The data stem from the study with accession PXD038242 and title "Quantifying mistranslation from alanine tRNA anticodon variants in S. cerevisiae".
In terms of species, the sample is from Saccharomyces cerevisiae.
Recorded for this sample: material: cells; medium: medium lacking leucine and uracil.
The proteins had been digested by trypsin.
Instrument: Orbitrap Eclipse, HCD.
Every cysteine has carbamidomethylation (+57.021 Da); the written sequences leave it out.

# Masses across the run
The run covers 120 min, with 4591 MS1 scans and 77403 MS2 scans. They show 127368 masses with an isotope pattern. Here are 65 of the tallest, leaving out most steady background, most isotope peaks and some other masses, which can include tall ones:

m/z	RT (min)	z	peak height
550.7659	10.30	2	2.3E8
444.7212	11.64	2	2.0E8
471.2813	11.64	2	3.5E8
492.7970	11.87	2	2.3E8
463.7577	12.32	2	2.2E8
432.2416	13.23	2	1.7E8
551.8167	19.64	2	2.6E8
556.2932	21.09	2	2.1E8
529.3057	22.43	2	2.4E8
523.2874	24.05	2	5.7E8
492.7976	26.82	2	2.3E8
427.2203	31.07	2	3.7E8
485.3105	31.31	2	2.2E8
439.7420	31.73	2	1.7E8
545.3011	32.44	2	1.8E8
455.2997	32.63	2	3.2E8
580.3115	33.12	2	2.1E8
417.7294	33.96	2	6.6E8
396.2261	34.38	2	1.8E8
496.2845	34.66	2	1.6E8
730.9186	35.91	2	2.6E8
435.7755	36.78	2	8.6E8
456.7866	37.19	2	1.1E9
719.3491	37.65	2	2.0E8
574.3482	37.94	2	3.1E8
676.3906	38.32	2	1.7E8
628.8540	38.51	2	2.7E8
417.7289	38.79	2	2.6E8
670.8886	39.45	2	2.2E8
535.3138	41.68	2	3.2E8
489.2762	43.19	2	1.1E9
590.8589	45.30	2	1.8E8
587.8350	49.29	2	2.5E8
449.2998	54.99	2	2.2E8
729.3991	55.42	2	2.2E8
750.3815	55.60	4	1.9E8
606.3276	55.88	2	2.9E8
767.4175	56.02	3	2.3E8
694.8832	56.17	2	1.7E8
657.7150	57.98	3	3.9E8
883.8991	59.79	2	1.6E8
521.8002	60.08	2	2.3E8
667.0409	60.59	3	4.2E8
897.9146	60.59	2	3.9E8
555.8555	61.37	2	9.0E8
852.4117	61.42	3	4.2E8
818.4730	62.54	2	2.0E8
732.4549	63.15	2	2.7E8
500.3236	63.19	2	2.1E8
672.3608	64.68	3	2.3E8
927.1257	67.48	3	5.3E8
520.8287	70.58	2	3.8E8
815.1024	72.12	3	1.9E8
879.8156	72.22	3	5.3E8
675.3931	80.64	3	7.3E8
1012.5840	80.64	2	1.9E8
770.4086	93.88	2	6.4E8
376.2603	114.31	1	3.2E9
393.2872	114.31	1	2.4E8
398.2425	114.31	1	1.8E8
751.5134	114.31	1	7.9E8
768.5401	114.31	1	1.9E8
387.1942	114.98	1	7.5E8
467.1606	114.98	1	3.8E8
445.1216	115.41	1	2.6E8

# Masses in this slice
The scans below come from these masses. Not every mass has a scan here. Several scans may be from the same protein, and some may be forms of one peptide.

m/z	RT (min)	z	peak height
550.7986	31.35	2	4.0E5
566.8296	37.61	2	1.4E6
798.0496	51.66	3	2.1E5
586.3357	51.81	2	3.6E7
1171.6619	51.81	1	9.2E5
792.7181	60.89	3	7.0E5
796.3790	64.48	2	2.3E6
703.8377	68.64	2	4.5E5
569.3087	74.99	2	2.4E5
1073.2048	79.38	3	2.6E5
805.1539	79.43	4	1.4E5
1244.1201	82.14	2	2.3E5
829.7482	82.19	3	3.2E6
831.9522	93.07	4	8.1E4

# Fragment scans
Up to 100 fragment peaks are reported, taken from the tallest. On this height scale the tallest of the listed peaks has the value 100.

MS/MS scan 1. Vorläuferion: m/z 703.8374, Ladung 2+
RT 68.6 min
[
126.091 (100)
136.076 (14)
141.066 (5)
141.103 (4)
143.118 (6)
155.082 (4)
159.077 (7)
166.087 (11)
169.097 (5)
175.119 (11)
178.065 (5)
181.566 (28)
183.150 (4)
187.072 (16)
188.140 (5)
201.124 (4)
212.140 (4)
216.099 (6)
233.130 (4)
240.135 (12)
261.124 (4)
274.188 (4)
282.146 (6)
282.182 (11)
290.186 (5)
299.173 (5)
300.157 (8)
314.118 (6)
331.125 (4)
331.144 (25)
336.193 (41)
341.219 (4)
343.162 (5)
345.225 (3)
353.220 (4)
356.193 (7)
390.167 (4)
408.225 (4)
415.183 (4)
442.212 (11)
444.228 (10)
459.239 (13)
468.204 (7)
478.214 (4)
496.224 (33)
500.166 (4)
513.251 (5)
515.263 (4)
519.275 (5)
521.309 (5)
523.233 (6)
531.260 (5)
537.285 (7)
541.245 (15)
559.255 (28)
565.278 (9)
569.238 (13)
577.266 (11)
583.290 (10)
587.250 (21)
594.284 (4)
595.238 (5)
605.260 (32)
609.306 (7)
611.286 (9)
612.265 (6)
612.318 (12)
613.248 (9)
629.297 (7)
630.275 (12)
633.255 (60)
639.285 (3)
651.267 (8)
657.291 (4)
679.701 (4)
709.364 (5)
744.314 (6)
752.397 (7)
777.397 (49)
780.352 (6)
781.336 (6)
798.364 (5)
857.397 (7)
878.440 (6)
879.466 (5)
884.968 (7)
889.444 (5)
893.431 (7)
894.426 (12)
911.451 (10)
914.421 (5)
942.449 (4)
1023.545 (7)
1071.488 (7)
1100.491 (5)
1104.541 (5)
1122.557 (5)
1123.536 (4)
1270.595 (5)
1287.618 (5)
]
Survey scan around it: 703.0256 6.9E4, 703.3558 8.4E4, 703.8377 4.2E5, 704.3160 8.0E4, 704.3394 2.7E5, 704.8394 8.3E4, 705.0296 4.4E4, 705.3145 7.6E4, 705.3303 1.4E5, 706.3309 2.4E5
Best hit: GELDNTPALCK[+42.0106]F, probability 99%
From: Isocitrate dehydrogenase [NADP], mitochondrial (IDP1, P21954)
Interpreted peaks:
- 126.091: immonium K(ac)-NH3
- 143.118: immonium K(ac)
- 159.077: a2
- 166.087: y1
- 187.072: b2
- 282.146: b3-H2O
- 282.182: int. PAL
- 300.157: b3
- 331.125: int. DNT
- 336.193: y2
- 343.162: int. LDN
- 415.183: b4
- 442.212: int. PALC
- 444.228: int. LCK[+42.0106]
- 478.214: y3-H2O
- 496.224: y3
- 515.263: int. ALCK[+42.0106]
- 609.306: y4
- 612.265: b6-H2O
- 612.318: int. PALCK[+42.0106]
- 613.248: b6-NH3
- 630.275: b6
- 777.397: y6
- 780.352: b8-H2O
- 781.336: b8-NH3
- 798.364: b8
- 878.440: y7
- 893.431: b9-H2O
- 894.426: b9-NH3
- 911.451: b9
- 1071.488: b10

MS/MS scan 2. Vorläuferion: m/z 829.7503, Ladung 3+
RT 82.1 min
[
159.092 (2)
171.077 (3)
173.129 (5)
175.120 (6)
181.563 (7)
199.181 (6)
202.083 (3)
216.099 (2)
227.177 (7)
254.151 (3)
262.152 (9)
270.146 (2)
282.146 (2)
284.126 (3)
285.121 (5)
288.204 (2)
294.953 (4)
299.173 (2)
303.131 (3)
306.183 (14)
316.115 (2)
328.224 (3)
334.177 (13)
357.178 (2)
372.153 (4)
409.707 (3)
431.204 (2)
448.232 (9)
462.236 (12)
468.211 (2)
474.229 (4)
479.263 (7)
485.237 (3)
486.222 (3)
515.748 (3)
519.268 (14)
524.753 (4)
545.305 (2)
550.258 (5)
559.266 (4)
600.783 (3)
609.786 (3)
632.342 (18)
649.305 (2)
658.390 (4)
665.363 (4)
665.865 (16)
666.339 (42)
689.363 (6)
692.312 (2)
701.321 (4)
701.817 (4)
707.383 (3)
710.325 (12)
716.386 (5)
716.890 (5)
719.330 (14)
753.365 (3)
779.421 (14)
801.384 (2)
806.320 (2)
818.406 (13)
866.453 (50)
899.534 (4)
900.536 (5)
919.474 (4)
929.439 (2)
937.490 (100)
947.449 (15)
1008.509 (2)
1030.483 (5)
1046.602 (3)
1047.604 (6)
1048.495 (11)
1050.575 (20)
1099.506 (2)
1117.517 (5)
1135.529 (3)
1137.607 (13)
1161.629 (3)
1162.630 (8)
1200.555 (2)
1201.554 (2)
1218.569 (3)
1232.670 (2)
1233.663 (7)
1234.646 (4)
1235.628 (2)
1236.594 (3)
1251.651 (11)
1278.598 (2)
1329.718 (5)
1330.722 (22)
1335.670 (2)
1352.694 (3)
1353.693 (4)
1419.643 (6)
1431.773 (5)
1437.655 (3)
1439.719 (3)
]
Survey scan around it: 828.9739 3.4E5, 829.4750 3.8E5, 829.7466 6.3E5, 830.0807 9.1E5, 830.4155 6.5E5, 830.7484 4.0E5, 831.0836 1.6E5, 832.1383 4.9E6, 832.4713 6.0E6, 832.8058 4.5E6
Best hit: K[+42.0106]YQK[+42.0106]GEETSTNSIASIFAWSR, probability 50%; or [+42.0106]-KYQK[+42.0106]GEETSTNSIASIFAWSR, probability 20%
The site of the modification is ambiguous.
From: Isocitrate dehydrogenase [NADP], mitochondrial (IDP1, P21954), if the peptide is right
Interpreted peaks (first sequence):
- 159.092: immonium W
- 175.120: y1
- 202.083: int. NS
- 216.099: int. TN
- 262.152: y2
- 285.121: int. STN-H2O
- 299.173: int. QK[+42.0106]
- 303.131: int. STN
- 306.183: a2
- 316.115: int. GEE
- 334.177: b2
- 357.178: int. K[+42.0106]GE
- 409.707: b6^2
- 431.204: y3-NH3
- 448.232: y3
- 462.236: b3
- 474.229: b7^2
- 485.237: int. QK[+42.0106]GE
- 486.222: int. K[+42.0106]GEE
- 515.748: b8-H2O^2
- 519.268: y4
- 524.753: b8^2
- 559.266: b9-H2O^2
- 609.786: b10-H2O^2
- 632.342: b4
- 649.305: y5-NH3
- 666.339: y5
- 689.363: b5
- 710.325: b12-H2O^2
- 719.330: b12^2
- 779.421: y6
- 801.384: b6-NH3
- 818.406: b6
- 866.453: y7
- 919.474: y8-H2O
- 929.439: b7-H2O
- 937.490: y8
- 947.449: b7
- 1030.483: b8-H2O
- 1048.495: b8
- 1050.575: y9
- 1117.517: b9-H2O
- 1135.529: b9
- 1137.607: y10
- 1218.569: b10-H2O
- 1251.651: y11
- 1335.670: y12-NH3
- 1352.694: y12
- 1353.693: y12 isotope
- 1419.643: b12-H2O
- 1437.655: b12
- 1439.719: y13

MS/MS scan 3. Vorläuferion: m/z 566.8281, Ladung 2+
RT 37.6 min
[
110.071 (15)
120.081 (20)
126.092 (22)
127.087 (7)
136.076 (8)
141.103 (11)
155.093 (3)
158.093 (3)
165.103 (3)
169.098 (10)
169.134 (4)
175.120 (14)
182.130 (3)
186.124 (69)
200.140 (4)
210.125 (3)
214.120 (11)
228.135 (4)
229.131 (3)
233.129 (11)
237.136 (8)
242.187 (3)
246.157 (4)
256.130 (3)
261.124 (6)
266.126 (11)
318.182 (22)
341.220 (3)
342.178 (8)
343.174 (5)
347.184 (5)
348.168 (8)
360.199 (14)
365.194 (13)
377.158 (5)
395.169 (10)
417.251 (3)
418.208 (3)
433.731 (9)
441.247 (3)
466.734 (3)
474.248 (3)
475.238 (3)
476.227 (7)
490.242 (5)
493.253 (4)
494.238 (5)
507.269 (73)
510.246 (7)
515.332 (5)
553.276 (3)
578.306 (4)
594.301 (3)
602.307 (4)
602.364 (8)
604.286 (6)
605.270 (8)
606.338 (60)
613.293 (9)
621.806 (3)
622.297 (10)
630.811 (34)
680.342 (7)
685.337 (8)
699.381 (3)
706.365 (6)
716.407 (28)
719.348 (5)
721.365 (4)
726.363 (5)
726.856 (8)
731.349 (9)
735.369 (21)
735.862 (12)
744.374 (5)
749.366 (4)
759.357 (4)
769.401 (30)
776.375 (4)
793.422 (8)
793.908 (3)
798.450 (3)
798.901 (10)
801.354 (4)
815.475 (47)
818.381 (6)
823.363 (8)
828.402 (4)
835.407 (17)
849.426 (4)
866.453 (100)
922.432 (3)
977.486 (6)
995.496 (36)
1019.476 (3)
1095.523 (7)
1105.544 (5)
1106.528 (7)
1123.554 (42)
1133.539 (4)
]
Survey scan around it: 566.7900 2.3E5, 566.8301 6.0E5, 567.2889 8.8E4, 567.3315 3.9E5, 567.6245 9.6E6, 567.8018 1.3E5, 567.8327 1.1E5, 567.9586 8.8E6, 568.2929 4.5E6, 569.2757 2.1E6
Best hit: FK[+42.0106]VNSGLK[+42.0106]R, probability 40%
From: Histidine protein methyltransferase 1 (HPM1, P40481), if the peptide is right
Interpreted peaks:
- 120.081: immonium F
- 126.092: immonium K(ac)-NH3
- 158.093: y1-NH3
- 175.120: y1
- 318.182: b2
- 417.251: b3
- 515.332: y4
- 602.364: y5
- 699.381: y6-NH3
- 716.407: y6
- 798.450: y7-NH3
- 815.475: y7

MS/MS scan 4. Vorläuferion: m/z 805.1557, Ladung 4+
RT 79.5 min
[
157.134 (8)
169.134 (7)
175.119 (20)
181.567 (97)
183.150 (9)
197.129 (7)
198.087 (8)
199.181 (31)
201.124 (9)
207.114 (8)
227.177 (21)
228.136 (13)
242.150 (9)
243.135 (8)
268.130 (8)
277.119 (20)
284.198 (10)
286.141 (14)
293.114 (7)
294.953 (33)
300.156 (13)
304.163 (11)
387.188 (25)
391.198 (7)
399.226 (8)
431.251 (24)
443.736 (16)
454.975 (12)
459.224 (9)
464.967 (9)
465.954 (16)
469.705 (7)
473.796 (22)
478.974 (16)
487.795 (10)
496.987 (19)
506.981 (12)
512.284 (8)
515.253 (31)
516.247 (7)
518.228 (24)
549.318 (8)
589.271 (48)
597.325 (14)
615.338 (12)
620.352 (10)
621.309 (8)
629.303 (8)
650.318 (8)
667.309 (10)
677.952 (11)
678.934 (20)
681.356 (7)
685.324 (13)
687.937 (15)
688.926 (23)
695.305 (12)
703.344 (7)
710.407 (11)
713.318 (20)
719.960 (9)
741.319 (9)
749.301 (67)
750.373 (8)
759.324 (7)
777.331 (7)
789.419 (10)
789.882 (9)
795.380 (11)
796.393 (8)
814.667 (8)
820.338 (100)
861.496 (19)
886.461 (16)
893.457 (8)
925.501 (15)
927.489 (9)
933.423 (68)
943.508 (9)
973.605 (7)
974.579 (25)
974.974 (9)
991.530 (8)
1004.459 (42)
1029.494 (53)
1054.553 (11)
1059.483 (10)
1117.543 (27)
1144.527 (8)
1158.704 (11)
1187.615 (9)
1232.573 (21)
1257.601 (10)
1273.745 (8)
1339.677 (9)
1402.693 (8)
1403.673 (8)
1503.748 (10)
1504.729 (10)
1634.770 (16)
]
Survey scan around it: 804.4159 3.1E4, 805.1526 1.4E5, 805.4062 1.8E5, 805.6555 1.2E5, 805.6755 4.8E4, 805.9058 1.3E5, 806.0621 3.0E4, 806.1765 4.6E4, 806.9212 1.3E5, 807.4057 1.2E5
Best hit: ILESATLNTVQQDGIMTK[+42.0106]DLALACGNNER, probability 99%
From: Isocitrate dehydrogenase [NADP], mitochondrial (IDP1, P21954)
Interpreted peaks:
- 175.119: y1
- 199.181: a2
- 227.177: b2
- 286.141: int. DGI
- 300.156: int. DLA
- 304.163: y2
- 387.188: int. TK[+42.0106]D
- 399.226: int. K[+42.0106]DL
- 518.228: int. MTK[+42.0106]D
- 589.271: y5
- 597.325: b6-H2O
- 615.338: b6
- 710.407: b7-H2O
- 749.301: y6
- 820.338: y7
- 925.501: b9-H2O
- 933.423: y8
- 943.508: b9
- 1004.459: y9
- 1117.543: y10
- 1232.573: y11
- 1402.693: y12
- 1634.770: y14

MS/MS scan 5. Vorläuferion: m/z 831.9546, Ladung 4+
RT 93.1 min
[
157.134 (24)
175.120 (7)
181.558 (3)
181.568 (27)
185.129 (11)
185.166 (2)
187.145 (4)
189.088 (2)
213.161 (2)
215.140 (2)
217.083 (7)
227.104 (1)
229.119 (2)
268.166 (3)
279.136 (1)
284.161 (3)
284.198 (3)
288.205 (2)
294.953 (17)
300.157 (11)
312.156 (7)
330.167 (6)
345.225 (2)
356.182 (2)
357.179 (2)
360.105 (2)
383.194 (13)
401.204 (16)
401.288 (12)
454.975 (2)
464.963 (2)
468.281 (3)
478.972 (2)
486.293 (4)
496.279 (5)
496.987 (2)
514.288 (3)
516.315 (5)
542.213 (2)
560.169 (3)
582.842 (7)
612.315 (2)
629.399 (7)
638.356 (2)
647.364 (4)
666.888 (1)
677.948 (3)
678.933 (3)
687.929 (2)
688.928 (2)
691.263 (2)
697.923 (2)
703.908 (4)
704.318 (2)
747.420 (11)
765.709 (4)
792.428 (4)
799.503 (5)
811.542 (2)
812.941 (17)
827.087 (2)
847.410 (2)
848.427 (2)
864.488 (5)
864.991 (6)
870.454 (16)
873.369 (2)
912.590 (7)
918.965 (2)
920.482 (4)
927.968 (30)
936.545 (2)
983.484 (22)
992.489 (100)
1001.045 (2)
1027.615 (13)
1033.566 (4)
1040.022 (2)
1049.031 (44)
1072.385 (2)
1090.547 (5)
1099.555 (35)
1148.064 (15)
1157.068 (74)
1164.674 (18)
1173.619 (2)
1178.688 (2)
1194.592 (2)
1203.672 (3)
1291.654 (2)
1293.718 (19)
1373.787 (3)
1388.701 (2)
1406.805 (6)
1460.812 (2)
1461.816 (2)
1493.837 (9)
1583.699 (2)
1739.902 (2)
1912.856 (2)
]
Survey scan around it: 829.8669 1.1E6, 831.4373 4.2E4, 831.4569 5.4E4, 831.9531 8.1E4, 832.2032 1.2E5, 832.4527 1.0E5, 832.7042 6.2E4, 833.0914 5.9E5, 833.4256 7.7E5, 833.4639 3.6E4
Best hit: no peptide assigned

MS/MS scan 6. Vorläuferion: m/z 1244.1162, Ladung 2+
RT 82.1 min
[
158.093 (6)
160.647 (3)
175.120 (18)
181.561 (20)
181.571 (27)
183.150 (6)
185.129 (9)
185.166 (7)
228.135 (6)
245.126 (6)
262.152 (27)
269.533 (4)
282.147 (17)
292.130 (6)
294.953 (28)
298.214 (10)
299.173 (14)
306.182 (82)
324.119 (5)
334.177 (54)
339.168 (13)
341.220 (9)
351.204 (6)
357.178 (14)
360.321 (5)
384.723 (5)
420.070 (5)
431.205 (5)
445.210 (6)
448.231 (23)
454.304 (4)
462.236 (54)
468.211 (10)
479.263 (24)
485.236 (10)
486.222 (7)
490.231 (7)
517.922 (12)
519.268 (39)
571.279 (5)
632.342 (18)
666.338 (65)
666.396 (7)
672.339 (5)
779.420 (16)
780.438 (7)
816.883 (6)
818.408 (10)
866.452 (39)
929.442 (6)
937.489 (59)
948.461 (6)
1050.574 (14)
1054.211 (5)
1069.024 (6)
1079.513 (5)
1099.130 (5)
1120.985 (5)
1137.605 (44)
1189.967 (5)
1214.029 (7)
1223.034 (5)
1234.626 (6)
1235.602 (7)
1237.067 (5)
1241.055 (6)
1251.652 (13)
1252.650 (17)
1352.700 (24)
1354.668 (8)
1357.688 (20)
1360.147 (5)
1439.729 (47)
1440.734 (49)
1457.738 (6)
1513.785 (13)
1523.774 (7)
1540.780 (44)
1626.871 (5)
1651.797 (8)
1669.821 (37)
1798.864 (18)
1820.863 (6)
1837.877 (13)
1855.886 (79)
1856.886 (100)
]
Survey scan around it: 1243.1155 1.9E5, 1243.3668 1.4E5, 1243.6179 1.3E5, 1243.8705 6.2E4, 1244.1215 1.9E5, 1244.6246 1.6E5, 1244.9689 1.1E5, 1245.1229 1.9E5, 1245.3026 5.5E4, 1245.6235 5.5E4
Best hit: K[+42.0106]YQK[+42.0106]GEETSTNSIASIFAWSR, probability 80%; or [+42.0106]-KYQK[+42.0106]GEETSTNSIASIFAWSR, probability 5%
The site of the modification is ambiguous.
From: Isocitrate dehydrogenase [NADP], mitochondrial (IDP1, P21954)
Interpreted peaks (first sequence):
- 158.093: y1-NH3
- 175.120: y1
- 185.129: int. IA
- 228.135: int. K[+42.0106]G
- 245.126: y2-NH3
- 262.152: y2
- 292.130: int. YQ
- 299.173: int. QK[+42.0106]
- 306.182: a2
- 334.177: b2
- 339.168: int. K[+42.0106]GE-H2O
- 357.178: int. K[+42.0106]GE
- 431.205: y3-NH3
- 445.210: b3-NH3
- 448.231: y3
- 462.236: b3
- 485.236: int. QK[+42.0106]GE
- 486.222: int. K[+42.0106]GEE
- 519.268: y4
- 632.342: b4
- 666.338: y5
- 672.339: b5-NH3
- 779.420: y6
- 818.408: b6
- 866.452: y7
- 929.442: b7-H2O
- 937.489: y8
- 1050.574: y9
- 1069.024: y19-NH3^2
- 1137.605: y10
- 1234.626: y11-NH3
- 1235.602: precursor-NH3^2
- 1251.652: y11
- 1252.650: y11 isotope
- 1352.700: y12
- 1439.729: y13
- 1440.734: y13 isotope
- 1540.780: y14
- 1651.797: y15-H2O
- 1669.821: y15
- 1798.864: y16
- 1837.877: y17-H2O
- 1855.886: y17
- 1856.886: y17 isotope

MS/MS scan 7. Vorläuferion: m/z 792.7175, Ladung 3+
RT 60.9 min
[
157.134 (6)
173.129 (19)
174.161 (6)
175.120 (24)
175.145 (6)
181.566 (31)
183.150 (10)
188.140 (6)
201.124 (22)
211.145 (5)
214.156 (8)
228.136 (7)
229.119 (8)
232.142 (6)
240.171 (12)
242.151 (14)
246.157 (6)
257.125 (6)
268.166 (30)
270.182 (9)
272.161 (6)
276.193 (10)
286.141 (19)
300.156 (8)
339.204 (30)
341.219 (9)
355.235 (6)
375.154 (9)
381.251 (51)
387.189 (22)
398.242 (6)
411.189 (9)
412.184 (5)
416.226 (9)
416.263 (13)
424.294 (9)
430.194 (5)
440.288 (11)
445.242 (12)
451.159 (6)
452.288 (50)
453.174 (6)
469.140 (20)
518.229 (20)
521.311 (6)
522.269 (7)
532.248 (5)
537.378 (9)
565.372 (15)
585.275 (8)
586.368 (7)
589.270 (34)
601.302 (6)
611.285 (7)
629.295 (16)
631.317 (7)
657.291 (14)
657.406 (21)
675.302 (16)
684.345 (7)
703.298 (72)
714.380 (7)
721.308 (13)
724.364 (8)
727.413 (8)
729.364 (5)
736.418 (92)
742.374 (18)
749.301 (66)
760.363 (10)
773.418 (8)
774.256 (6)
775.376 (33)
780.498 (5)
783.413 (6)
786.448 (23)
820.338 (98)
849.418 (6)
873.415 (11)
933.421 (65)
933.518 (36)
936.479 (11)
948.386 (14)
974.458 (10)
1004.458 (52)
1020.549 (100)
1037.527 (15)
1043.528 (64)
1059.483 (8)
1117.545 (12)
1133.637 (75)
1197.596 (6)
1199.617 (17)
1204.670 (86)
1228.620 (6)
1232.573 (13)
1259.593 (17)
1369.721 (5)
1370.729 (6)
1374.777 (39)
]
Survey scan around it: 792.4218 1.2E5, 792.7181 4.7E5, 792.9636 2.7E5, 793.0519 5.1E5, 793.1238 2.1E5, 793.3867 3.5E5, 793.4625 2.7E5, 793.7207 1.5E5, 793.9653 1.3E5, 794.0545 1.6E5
Compared with scan 4, this peptide measures about 841.46 Da lighter. Recurring here: that scan's y1, y5, y6, y7, y8, y9, y10 and y11.
Best hit: TVQQDGIMTK[+42.0106]DLALACGNNER, probability 99%
From: Isocitrate dehydrogenase [NADP], mitochondrial (IDP1, P21954)
Interpreted peaks:
- 173.129: a2
- 175.120: y1
- 201.124: b2
- 286.141: int. DGI
- 300.156: int. DLA
- 375.154: y6^2
- 387.189: int. TK[+42.0106]D
- 518.229: int. MTK[+42.0106]D
- 532.248: y4
- 589.270: y5
- 611.285: b6-H2O
- 629.295: b6
- 714.380: a7
- 724.364: b7-H2O
- 742.374: b7
- 749.301: y6
- 820.338: y7
- 873.415: b8
- 933.421: y8
- 974.458: b9
- 1004.458: y9
- 1117.545: y10
- 1232.573: y11
- 1259.593: b11

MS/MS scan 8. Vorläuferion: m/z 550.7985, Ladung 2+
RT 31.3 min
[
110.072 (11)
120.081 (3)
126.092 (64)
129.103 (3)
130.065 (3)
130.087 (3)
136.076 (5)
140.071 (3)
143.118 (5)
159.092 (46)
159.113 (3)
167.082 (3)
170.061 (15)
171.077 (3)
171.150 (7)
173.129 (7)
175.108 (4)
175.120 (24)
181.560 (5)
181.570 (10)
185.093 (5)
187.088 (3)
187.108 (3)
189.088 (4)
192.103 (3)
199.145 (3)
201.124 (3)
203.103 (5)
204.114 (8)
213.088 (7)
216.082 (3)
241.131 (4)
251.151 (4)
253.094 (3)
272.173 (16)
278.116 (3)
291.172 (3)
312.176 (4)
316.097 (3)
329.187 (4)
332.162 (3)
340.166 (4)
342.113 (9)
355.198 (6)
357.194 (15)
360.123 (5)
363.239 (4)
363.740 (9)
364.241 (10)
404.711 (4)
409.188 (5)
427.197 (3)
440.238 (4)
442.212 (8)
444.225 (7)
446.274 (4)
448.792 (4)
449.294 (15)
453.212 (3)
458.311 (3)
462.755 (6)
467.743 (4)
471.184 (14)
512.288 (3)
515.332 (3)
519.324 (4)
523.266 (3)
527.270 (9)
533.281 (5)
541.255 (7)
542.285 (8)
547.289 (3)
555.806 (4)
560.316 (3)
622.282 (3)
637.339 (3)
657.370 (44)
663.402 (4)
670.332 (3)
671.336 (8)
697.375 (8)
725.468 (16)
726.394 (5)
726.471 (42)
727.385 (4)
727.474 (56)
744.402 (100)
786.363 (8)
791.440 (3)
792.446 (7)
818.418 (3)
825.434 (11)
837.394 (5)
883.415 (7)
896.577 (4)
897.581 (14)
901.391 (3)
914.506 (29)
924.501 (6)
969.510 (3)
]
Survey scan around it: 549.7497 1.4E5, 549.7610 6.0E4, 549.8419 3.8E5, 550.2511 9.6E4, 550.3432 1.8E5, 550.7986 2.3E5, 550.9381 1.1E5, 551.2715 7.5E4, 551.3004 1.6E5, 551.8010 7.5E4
Best hit: WK[+42.0106]SPNGTIR, probability 99%
From: Isocitrate dehydrogenase [NADP], mitochondrial (IDP1, P21954) (or a close relative)
Interpreted peaks:
- 126.092: immonium K(ac)-NH3
- 143.118: immonium K(ac)
- 159.092: immonium W
- 175.120: y1
- 329.187: y6^2
- 340.166: b2-NH3
- 355.198: int. K[+42.0106]SP
- 357.194: b2
- 427.197: b3-NH3
- 444.225: b3
- 446.274: y4
- 523.266: b4-H2O
- 542.285: precursor-NH3^2
- 560.316: y5
- 657.370: y6
- 726.394: y7-H2O
- 744.402: y7
- 914.506: y8

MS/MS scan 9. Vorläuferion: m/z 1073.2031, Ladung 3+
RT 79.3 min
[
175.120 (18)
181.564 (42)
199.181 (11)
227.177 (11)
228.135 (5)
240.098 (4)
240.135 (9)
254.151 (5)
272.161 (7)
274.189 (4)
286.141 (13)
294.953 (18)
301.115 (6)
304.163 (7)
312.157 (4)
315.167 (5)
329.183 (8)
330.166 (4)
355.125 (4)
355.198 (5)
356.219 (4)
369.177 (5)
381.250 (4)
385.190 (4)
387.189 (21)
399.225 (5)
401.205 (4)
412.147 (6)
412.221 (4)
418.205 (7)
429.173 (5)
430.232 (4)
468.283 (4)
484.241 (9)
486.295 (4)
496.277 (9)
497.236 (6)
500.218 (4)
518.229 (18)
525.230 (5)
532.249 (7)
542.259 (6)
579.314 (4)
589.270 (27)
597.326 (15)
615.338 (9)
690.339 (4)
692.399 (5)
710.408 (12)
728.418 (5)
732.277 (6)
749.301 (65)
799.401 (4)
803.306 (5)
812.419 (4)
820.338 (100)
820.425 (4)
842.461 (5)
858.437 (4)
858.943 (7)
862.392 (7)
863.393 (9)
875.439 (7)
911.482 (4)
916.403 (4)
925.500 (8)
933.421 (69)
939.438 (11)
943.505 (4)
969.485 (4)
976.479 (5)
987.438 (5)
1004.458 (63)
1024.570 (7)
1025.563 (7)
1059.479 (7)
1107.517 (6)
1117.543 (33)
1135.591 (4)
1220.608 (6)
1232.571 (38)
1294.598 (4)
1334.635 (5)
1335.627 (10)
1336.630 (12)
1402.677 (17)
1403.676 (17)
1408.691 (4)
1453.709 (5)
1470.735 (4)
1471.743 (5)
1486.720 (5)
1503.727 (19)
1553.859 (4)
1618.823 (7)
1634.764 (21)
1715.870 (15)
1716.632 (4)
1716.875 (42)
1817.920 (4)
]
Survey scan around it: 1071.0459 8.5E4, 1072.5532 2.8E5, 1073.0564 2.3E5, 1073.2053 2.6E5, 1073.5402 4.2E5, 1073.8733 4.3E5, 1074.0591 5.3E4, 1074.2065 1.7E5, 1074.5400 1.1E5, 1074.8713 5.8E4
Same neutral mass as scan 4, at another charge and at about the same time. Shared peaks include scan 4's y6, y7, y8, y9, y10, y11, y12 and y14.
Best hit: ILESATLNTVQQDGIMTK[+42.0106]DLALACGNNER, probability 99%
From: Isocitrate dehydrogenase [NADP], mitochondrial (IDP1, P21954)
Interpreted peaks:
- 175.120: y1
- 199.181: a2
- 227.177: b2
- 228.135: int. LN
- 254.151: int. TK[+42.0106]-H2O
- 272.161: int. TK[+42.0106]
- 286.141: int. K[+42.0106]D
- 301.115: int. QDG
- 304.163: y2
- 312.157: int. LES-H2O
- 315.167: int. NTV
- 329.183: int. TLN
- 330.166: int. LES
- 356.219: b3
- 369.177: int. TK[+42.0106]D-H2O
- 387.189: int. TK[+42.0106]D
- 399.225: int. K[+42.0106]DL
- 401.205: int. LESA
- 418.205: y3
- 429.173: int. QQDG
- 430.232: int. TLNT
- 496.277: b5-H2O
- 518.229: int. MTK[+42.0106]D
- 532.249: y4
- 589.270: y5
- 597.326: b6-H2O
- 615.338: b6
- 710.408: b7-H2O
- 728.418: b7
- 732.277: y6-NH3
- 749.301: y6
- 803.306: y7-NH3
- 820.338: y7
- 842.461: b8
- 916.403: y8-NH3
- 925.500: b9-H2O
- 933.421: y8
- 943.505: b9
- 987.438: y9-NH3
- 1004.458: y9
- 1024.570: b10-H2O
- 1025.563: b10-NH3
- 1117.543: y10
- 1232.571: y11
- 1402.677: y12
- 1403.676: y12 isotope
- 1453.709: b14-NH3
- 1470.735: b14
- 1471.743: b14 isotope
- 1503.727: y13
- 1634.764: y14

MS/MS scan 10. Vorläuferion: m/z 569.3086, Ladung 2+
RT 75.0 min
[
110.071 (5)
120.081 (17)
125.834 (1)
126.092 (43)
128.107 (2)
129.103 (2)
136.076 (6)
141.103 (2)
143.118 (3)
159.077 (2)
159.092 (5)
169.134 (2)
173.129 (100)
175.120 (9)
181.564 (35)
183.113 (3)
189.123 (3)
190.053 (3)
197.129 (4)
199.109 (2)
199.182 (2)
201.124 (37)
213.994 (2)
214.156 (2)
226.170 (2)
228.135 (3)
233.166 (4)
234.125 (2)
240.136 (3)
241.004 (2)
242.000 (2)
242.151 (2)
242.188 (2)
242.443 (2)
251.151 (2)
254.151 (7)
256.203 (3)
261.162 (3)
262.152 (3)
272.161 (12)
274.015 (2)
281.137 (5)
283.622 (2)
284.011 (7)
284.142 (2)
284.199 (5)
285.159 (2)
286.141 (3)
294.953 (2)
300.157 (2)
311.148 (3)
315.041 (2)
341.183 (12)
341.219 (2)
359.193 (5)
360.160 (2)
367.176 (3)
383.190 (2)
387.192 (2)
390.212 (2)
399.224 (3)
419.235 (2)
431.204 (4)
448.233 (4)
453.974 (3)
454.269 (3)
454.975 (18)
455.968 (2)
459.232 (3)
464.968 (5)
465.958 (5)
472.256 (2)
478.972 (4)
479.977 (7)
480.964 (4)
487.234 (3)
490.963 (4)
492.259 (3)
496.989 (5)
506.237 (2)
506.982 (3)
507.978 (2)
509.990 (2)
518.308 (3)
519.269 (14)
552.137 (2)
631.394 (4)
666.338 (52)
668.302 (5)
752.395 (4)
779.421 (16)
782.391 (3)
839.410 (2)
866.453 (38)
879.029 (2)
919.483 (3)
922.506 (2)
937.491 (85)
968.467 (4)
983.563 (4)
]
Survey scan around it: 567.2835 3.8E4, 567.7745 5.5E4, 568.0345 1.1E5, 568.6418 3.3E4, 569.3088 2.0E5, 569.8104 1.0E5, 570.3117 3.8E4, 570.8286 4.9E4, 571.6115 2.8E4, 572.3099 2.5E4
Best hit: SIASIFAWSR, probability 99%
From: Isocitrate dehydrogenase [NADP], mitochondrial (IDP1, P21954)
Interpreted peaks:
- 120.081: immonium F
- 159.077: int. AS
- 159.092: immonium W
- 173.129: a2
- 175.120: y1
- 183.113: b2-H2O
- 201.124: b2
- 233.166: int. IF-CO
- 254.151: b3-H2O
- 261.162: int. IF
- 262.152: y2
- 272.161: b3
- 341.183: b4-H2O
- 359.193: b4
- 390.212: y6^2
- 431.204: y3-NH3
- 448.233: y3
- 454.269: b5-H2O
- 519.269: y4
- 666.338: y5
- 779.421: y6
- 866.453: y7
- 919.483: y8-H2O
- 937.491: y8

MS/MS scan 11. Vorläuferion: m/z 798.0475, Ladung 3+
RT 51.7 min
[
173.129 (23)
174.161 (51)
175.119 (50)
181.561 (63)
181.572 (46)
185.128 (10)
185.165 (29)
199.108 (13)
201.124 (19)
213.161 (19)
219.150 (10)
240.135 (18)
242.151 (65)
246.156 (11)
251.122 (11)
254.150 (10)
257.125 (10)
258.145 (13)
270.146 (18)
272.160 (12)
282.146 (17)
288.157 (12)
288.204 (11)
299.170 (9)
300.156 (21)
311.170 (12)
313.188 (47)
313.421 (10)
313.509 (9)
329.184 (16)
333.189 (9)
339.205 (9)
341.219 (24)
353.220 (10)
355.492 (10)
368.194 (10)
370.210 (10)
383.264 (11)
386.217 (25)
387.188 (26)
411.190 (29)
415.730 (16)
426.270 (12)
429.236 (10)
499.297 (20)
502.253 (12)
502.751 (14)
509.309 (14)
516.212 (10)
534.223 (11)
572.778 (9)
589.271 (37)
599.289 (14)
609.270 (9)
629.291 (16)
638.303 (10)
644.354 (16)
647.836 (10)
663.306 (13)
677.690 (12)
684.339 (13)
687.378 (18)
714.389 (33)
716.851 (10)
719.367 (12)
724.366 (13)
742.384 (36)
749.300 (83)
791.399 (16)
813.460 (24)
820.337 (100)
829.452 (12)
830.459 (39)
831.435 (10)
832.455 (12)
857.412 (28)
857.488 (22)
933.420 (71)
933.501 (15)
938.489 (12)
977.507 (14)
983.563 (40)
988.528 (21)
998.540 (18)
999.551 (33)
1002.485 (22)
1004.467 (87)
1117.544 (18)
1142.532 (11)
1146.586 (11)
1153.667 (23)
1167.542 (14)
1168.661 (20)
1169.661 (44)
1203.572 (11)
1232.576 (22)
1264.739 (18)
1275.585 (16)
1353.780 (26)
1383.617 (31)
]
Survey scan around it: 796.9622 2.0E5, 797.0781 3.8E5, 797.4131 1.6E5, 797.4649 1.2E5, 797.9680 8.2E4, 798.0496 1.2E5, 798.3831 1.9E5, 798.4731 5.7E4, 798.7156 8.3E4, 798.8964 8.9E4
Relative to scan 7, the neutral mass is about 15.99 Da heavier. Shared peaks include that scan's y1, y5, y6, y7, y8, y9, y10 and y11. Shifted by that mass: that scan's b11 to 1275.585.
Best hit: TVQQDGIM[+15.9949]TK[+42.0106]DLALACGNNER, probability 99%
From: Isocitrate dehydrogenase [NADP], mitochondrial (IDP1, P21954)
Interpreted peaks:
- 173.129: a2
- 175.119: y1
- 201.124: b2
- 300.156: int. DLA
- 311.170: b3-H2O
- 329.184: b3
- 387.188: int. TK[+42.0106]D
- 534.223: int. M[+15.9949]TK[+42.0106]D
- 589.271: y5
- 629.291: b6
- 638.303: b11^2
- 724.366: b7-H2O
- 742.384: b7
- 749.300: y6
- 820.337: y7
- 933.420: y8
- 1004.467: y9
- 1117.544: y10
- 1232.576: y11
- 1275.585: b11

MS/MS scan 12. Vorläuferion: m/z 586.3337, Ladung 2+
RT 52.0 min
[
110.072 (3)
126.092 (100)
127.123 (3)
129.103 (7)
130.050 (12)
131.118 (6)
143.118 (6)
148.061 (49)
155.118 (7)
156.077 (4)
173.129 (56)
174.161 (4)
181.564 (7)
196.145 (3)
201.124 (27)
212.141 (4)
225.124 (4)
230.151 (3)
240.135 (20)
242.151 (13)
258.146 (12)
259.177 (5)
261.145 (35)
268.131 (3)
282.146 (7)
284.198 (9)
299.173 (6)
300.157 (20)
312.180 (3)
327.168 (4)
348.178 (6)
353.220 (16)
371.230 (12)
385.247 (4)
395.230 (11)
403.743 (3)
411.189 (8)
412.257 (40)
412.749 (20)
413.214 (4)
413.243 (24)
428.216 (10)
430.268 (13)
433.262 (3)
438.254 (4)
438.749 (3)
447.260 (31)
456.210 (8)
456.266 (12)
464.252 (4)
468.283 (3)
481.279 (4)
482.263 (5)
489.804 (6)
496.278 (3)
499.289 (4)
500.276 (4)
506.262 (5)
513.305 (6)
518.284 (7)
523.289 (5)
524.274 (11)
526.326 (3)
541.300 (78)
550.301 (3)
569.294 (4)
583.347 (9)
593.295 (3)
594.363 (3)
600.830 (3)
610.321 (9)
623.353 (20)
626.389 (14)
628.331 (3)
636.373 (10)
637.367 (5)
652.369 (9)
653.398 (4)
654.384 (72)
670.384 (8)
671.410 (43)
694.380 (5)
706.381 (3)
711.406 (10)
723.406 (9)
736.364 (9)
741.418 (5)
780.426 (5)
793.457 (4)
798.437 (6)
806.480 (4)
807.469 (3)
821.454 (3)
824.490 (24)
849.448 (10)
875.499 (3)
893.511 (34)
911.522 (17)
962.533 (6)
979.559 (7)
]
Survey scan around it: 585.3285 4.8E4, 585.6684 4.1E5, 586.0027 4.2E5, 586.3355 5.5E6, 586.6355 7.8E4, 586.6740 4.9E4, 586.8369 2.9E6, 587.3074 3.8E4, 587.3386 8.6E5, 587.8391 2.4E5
Best hit: LQK[+42.0106]EIK[+42.0106]SIE, probability 85%
From: Isocitrate dehydrogenase [NADP], mitochondrial (IDP1, P21954)
Interpreted peaks:
- 126.092: immonium K(ac)-NH3
- 130.050: y1-H2O
- 143.118: immonium K(ac)
- 148.061: y1
- 173.129: int. SI-CO
- 201.124: int. SI
- 225.124: b2-NH3
- 230.151: int. K[+42.0106]S-CO
- 240.135: int. K[+42.0106]S-H2O
- 242.151: b2
- 258.146: int. K[+42.0106]S
- 261.145: y2
- 282.146: int. K[+42.0106]E-H2O
- 284.198: int. IK[+42.0106]
- 299.173: int. QK[+42.0106]
- 300.157: int. K[+42.0106]E
- 348.178: y3
- 353.220: int. IK[+42.0106]S-H2O
- 371.230: int. IK[+42.0106]S
- 395.230: b3-NH3
- 403.743: b6-H2O^2
- 412.257: b3
- 412.749: b6^2
- 413.243: int. K[+42.0106]EI
- 428.216: int. QK[+42.0106]E
- 447.260: b7-H2O^2
- 456.266: b7^2
- 500.276: y4-H2O
- 513.305: a4
- 518.284: y4
- 523.289: b4-H2O
- 524.274: b4-NH3
- 541.300: b4
- 583.347: int. K[+42.0106]EIK[+42.0106]
- 626.389: a5
- 636.373: b5-H2O
- 654.384: b5
- 806.480: b6-H2O
- 807.469: b6-NH3
- 824.490: b6
- 893.511: b7-H2O
- 911.522: b7

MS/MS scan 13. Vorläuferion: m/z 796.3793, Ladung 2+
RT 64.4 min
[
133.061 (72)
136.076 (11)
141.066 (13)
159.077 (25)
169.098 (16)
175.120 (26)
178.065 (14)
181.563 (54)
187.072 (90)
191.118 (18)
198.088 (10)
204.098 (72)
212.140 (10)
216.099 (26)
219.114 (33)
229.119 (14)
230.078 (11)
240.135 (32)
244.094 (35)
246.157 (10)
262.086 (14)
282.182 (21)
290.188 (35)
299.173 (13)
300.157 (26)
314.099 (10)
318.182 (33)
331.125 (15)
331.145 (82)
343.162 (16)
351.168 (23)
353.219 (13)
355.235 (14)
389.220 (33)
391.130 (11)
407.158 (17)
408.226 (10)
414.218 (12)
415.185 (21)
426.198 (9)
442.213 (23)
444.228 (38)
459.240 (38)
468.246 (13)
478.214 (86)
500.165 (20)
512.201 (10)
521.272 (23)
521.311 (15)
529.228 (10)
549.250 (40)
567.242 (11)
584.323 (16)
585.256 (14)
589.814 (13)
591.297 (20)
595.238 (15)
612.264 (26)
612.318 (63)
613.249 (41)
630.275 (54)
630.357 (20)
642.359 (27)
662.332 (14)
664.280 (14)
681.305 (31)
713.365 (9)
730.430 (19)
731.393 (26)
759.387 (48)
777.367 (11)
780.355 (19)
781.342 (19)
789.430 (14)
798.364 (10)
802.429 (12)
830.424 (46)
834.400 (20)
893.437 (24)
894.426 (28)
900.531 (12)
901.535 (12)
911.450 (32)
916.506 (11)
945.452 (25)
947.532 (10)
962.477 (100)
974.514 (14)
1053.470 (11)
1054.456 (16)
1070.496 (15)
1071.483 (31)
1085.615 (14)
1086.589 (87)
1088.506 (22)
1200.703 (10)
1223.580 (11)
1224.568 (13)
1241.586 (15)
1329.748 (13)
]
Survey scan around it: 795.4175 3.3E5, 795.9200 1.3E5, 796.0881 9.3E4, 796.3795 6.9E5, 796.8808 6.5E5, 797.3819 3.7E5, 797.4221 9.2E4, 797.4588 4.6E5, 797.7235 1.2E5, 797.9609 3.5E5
Against scan 1, this peptide measures about 185.08 Da heavier. Shared peaks include scan 1's b2, b3, b4, b6, b8, b9 and b10. Moved by the same mass: scan 1's y1 to 351.168 (y3 here), y2 to 521.272 (y4 here), y3 to 681.305 (y5 here), y6 to 962.477 (y8 here).
Best hit: GELDNTPALCK[+42.0106]FAN, probability 99%
From: Isocitrate dehydrogenase [NADP], mitochondrial (IDP1, P21954)
Interpreted peaks:
- 133.061: y1
- 159.077: a2
- 187.072: b2
- 204.098: y2
- 282.182: int. PAL
- 300.157: b3
- 331.125: int. DNT
- 343.162: int. LDN
- 351.168: y3
- 389.220: int. K[+42.0106]FA
- 415.185: b4
- 442.213: int. PALC
- 444.228: int. LCK[+42.0106]
- 478.214: int. CK[+42.0106]F
- 512.201: b5-NH3
- 521.272: y4
- 529.228: b5
- 549.250: int. CK[+42.0106]FA
- 591.297: int. LCK[+42.0106]F
- 612.264: b6-H2O
- 612.318: int. PALCK[+42.0106]
- 613.249: b6-NH3
- 630.275: b6
- 664.280: y5-NH3
- 681.305: y5
- 759.387: int. PALCK[+42.0106]F
- 777.367: y6-NH3
- 780.355: b8-H2O
- 781.342: b8-NH3
- 798.364: b8
- 893.437: b9-H2O
- 894.426: b9-NH3
- 911.450: b9
- 945.452: y8-NH3
- 962.477: y8
- 1053.470: b10-H2O
- 1054.456: b10-NH3
- 1071.483: b10
- 1223.580: b11-H2O
- 1224.568: b11-NH3
- 1241.586: b11

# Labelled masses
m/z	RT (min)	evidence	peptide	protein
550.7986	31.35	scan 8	WK[+42.0106]SPNGTIR	IDP1 (or a close relative)
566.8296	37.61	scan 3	FK[+42.0106]VNSGLK[+42.0106]R (only a guess)	HPM1, if the peptide is right
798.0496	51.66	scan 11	TVQQDGIM[+15.9949]TK[+42.0106]DLALACGNNER	IDP1
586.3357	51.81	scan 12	LQK[+42.0106]EIK[+42.0106]SIE	IDP1
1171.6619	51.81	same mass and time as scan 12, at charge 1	LQK[+42.0106]EIK[+42.0106]SIE	IDP1
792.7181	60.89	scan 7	TVQQDGIMTK[+42.0106]DLALACGNNER	IDP1
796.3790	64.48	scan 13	GELDNTPALCK[+42.0106]FAN	IDP1
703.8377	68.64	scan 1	GELDNTPALCK[+42.0106]F	IDP1
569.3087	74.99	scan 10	SIASIFAWSR	IDP1
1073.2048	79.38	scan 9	ILESATLNTVQQDGIMTK[+42.0106]DLALACGNNER	IDP1
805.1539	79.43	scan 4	ILESATLNTVQQDGIMTK[+42.0106]DLALACGNNER	IDP1
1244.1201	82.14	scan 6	K[+42.0106]YQK[+42.0106]GEETSTNSIASIFAWSR (site uncertain)	IDP1
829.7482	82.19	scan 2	K[+42.0106]YQK[+42.0106]GEETSTNSIASIFAWSR (uncertain)	IDP1, if the peptide is right
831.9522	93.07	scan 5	unknown	-

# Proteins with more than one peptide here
- Scans 1, 4, 6, 7, 8, 9, 10, 11, 12 and 13: 8 peptides of Isocitrate dehydrogenase [NADP], mitochondrial (IDP1, P21954). These scans cover residues 108-116, 335-355, 361-403 and 420-428 of its 428 residues. 1 of the peptides could also come from a close relative. Scan 2 may belong here too.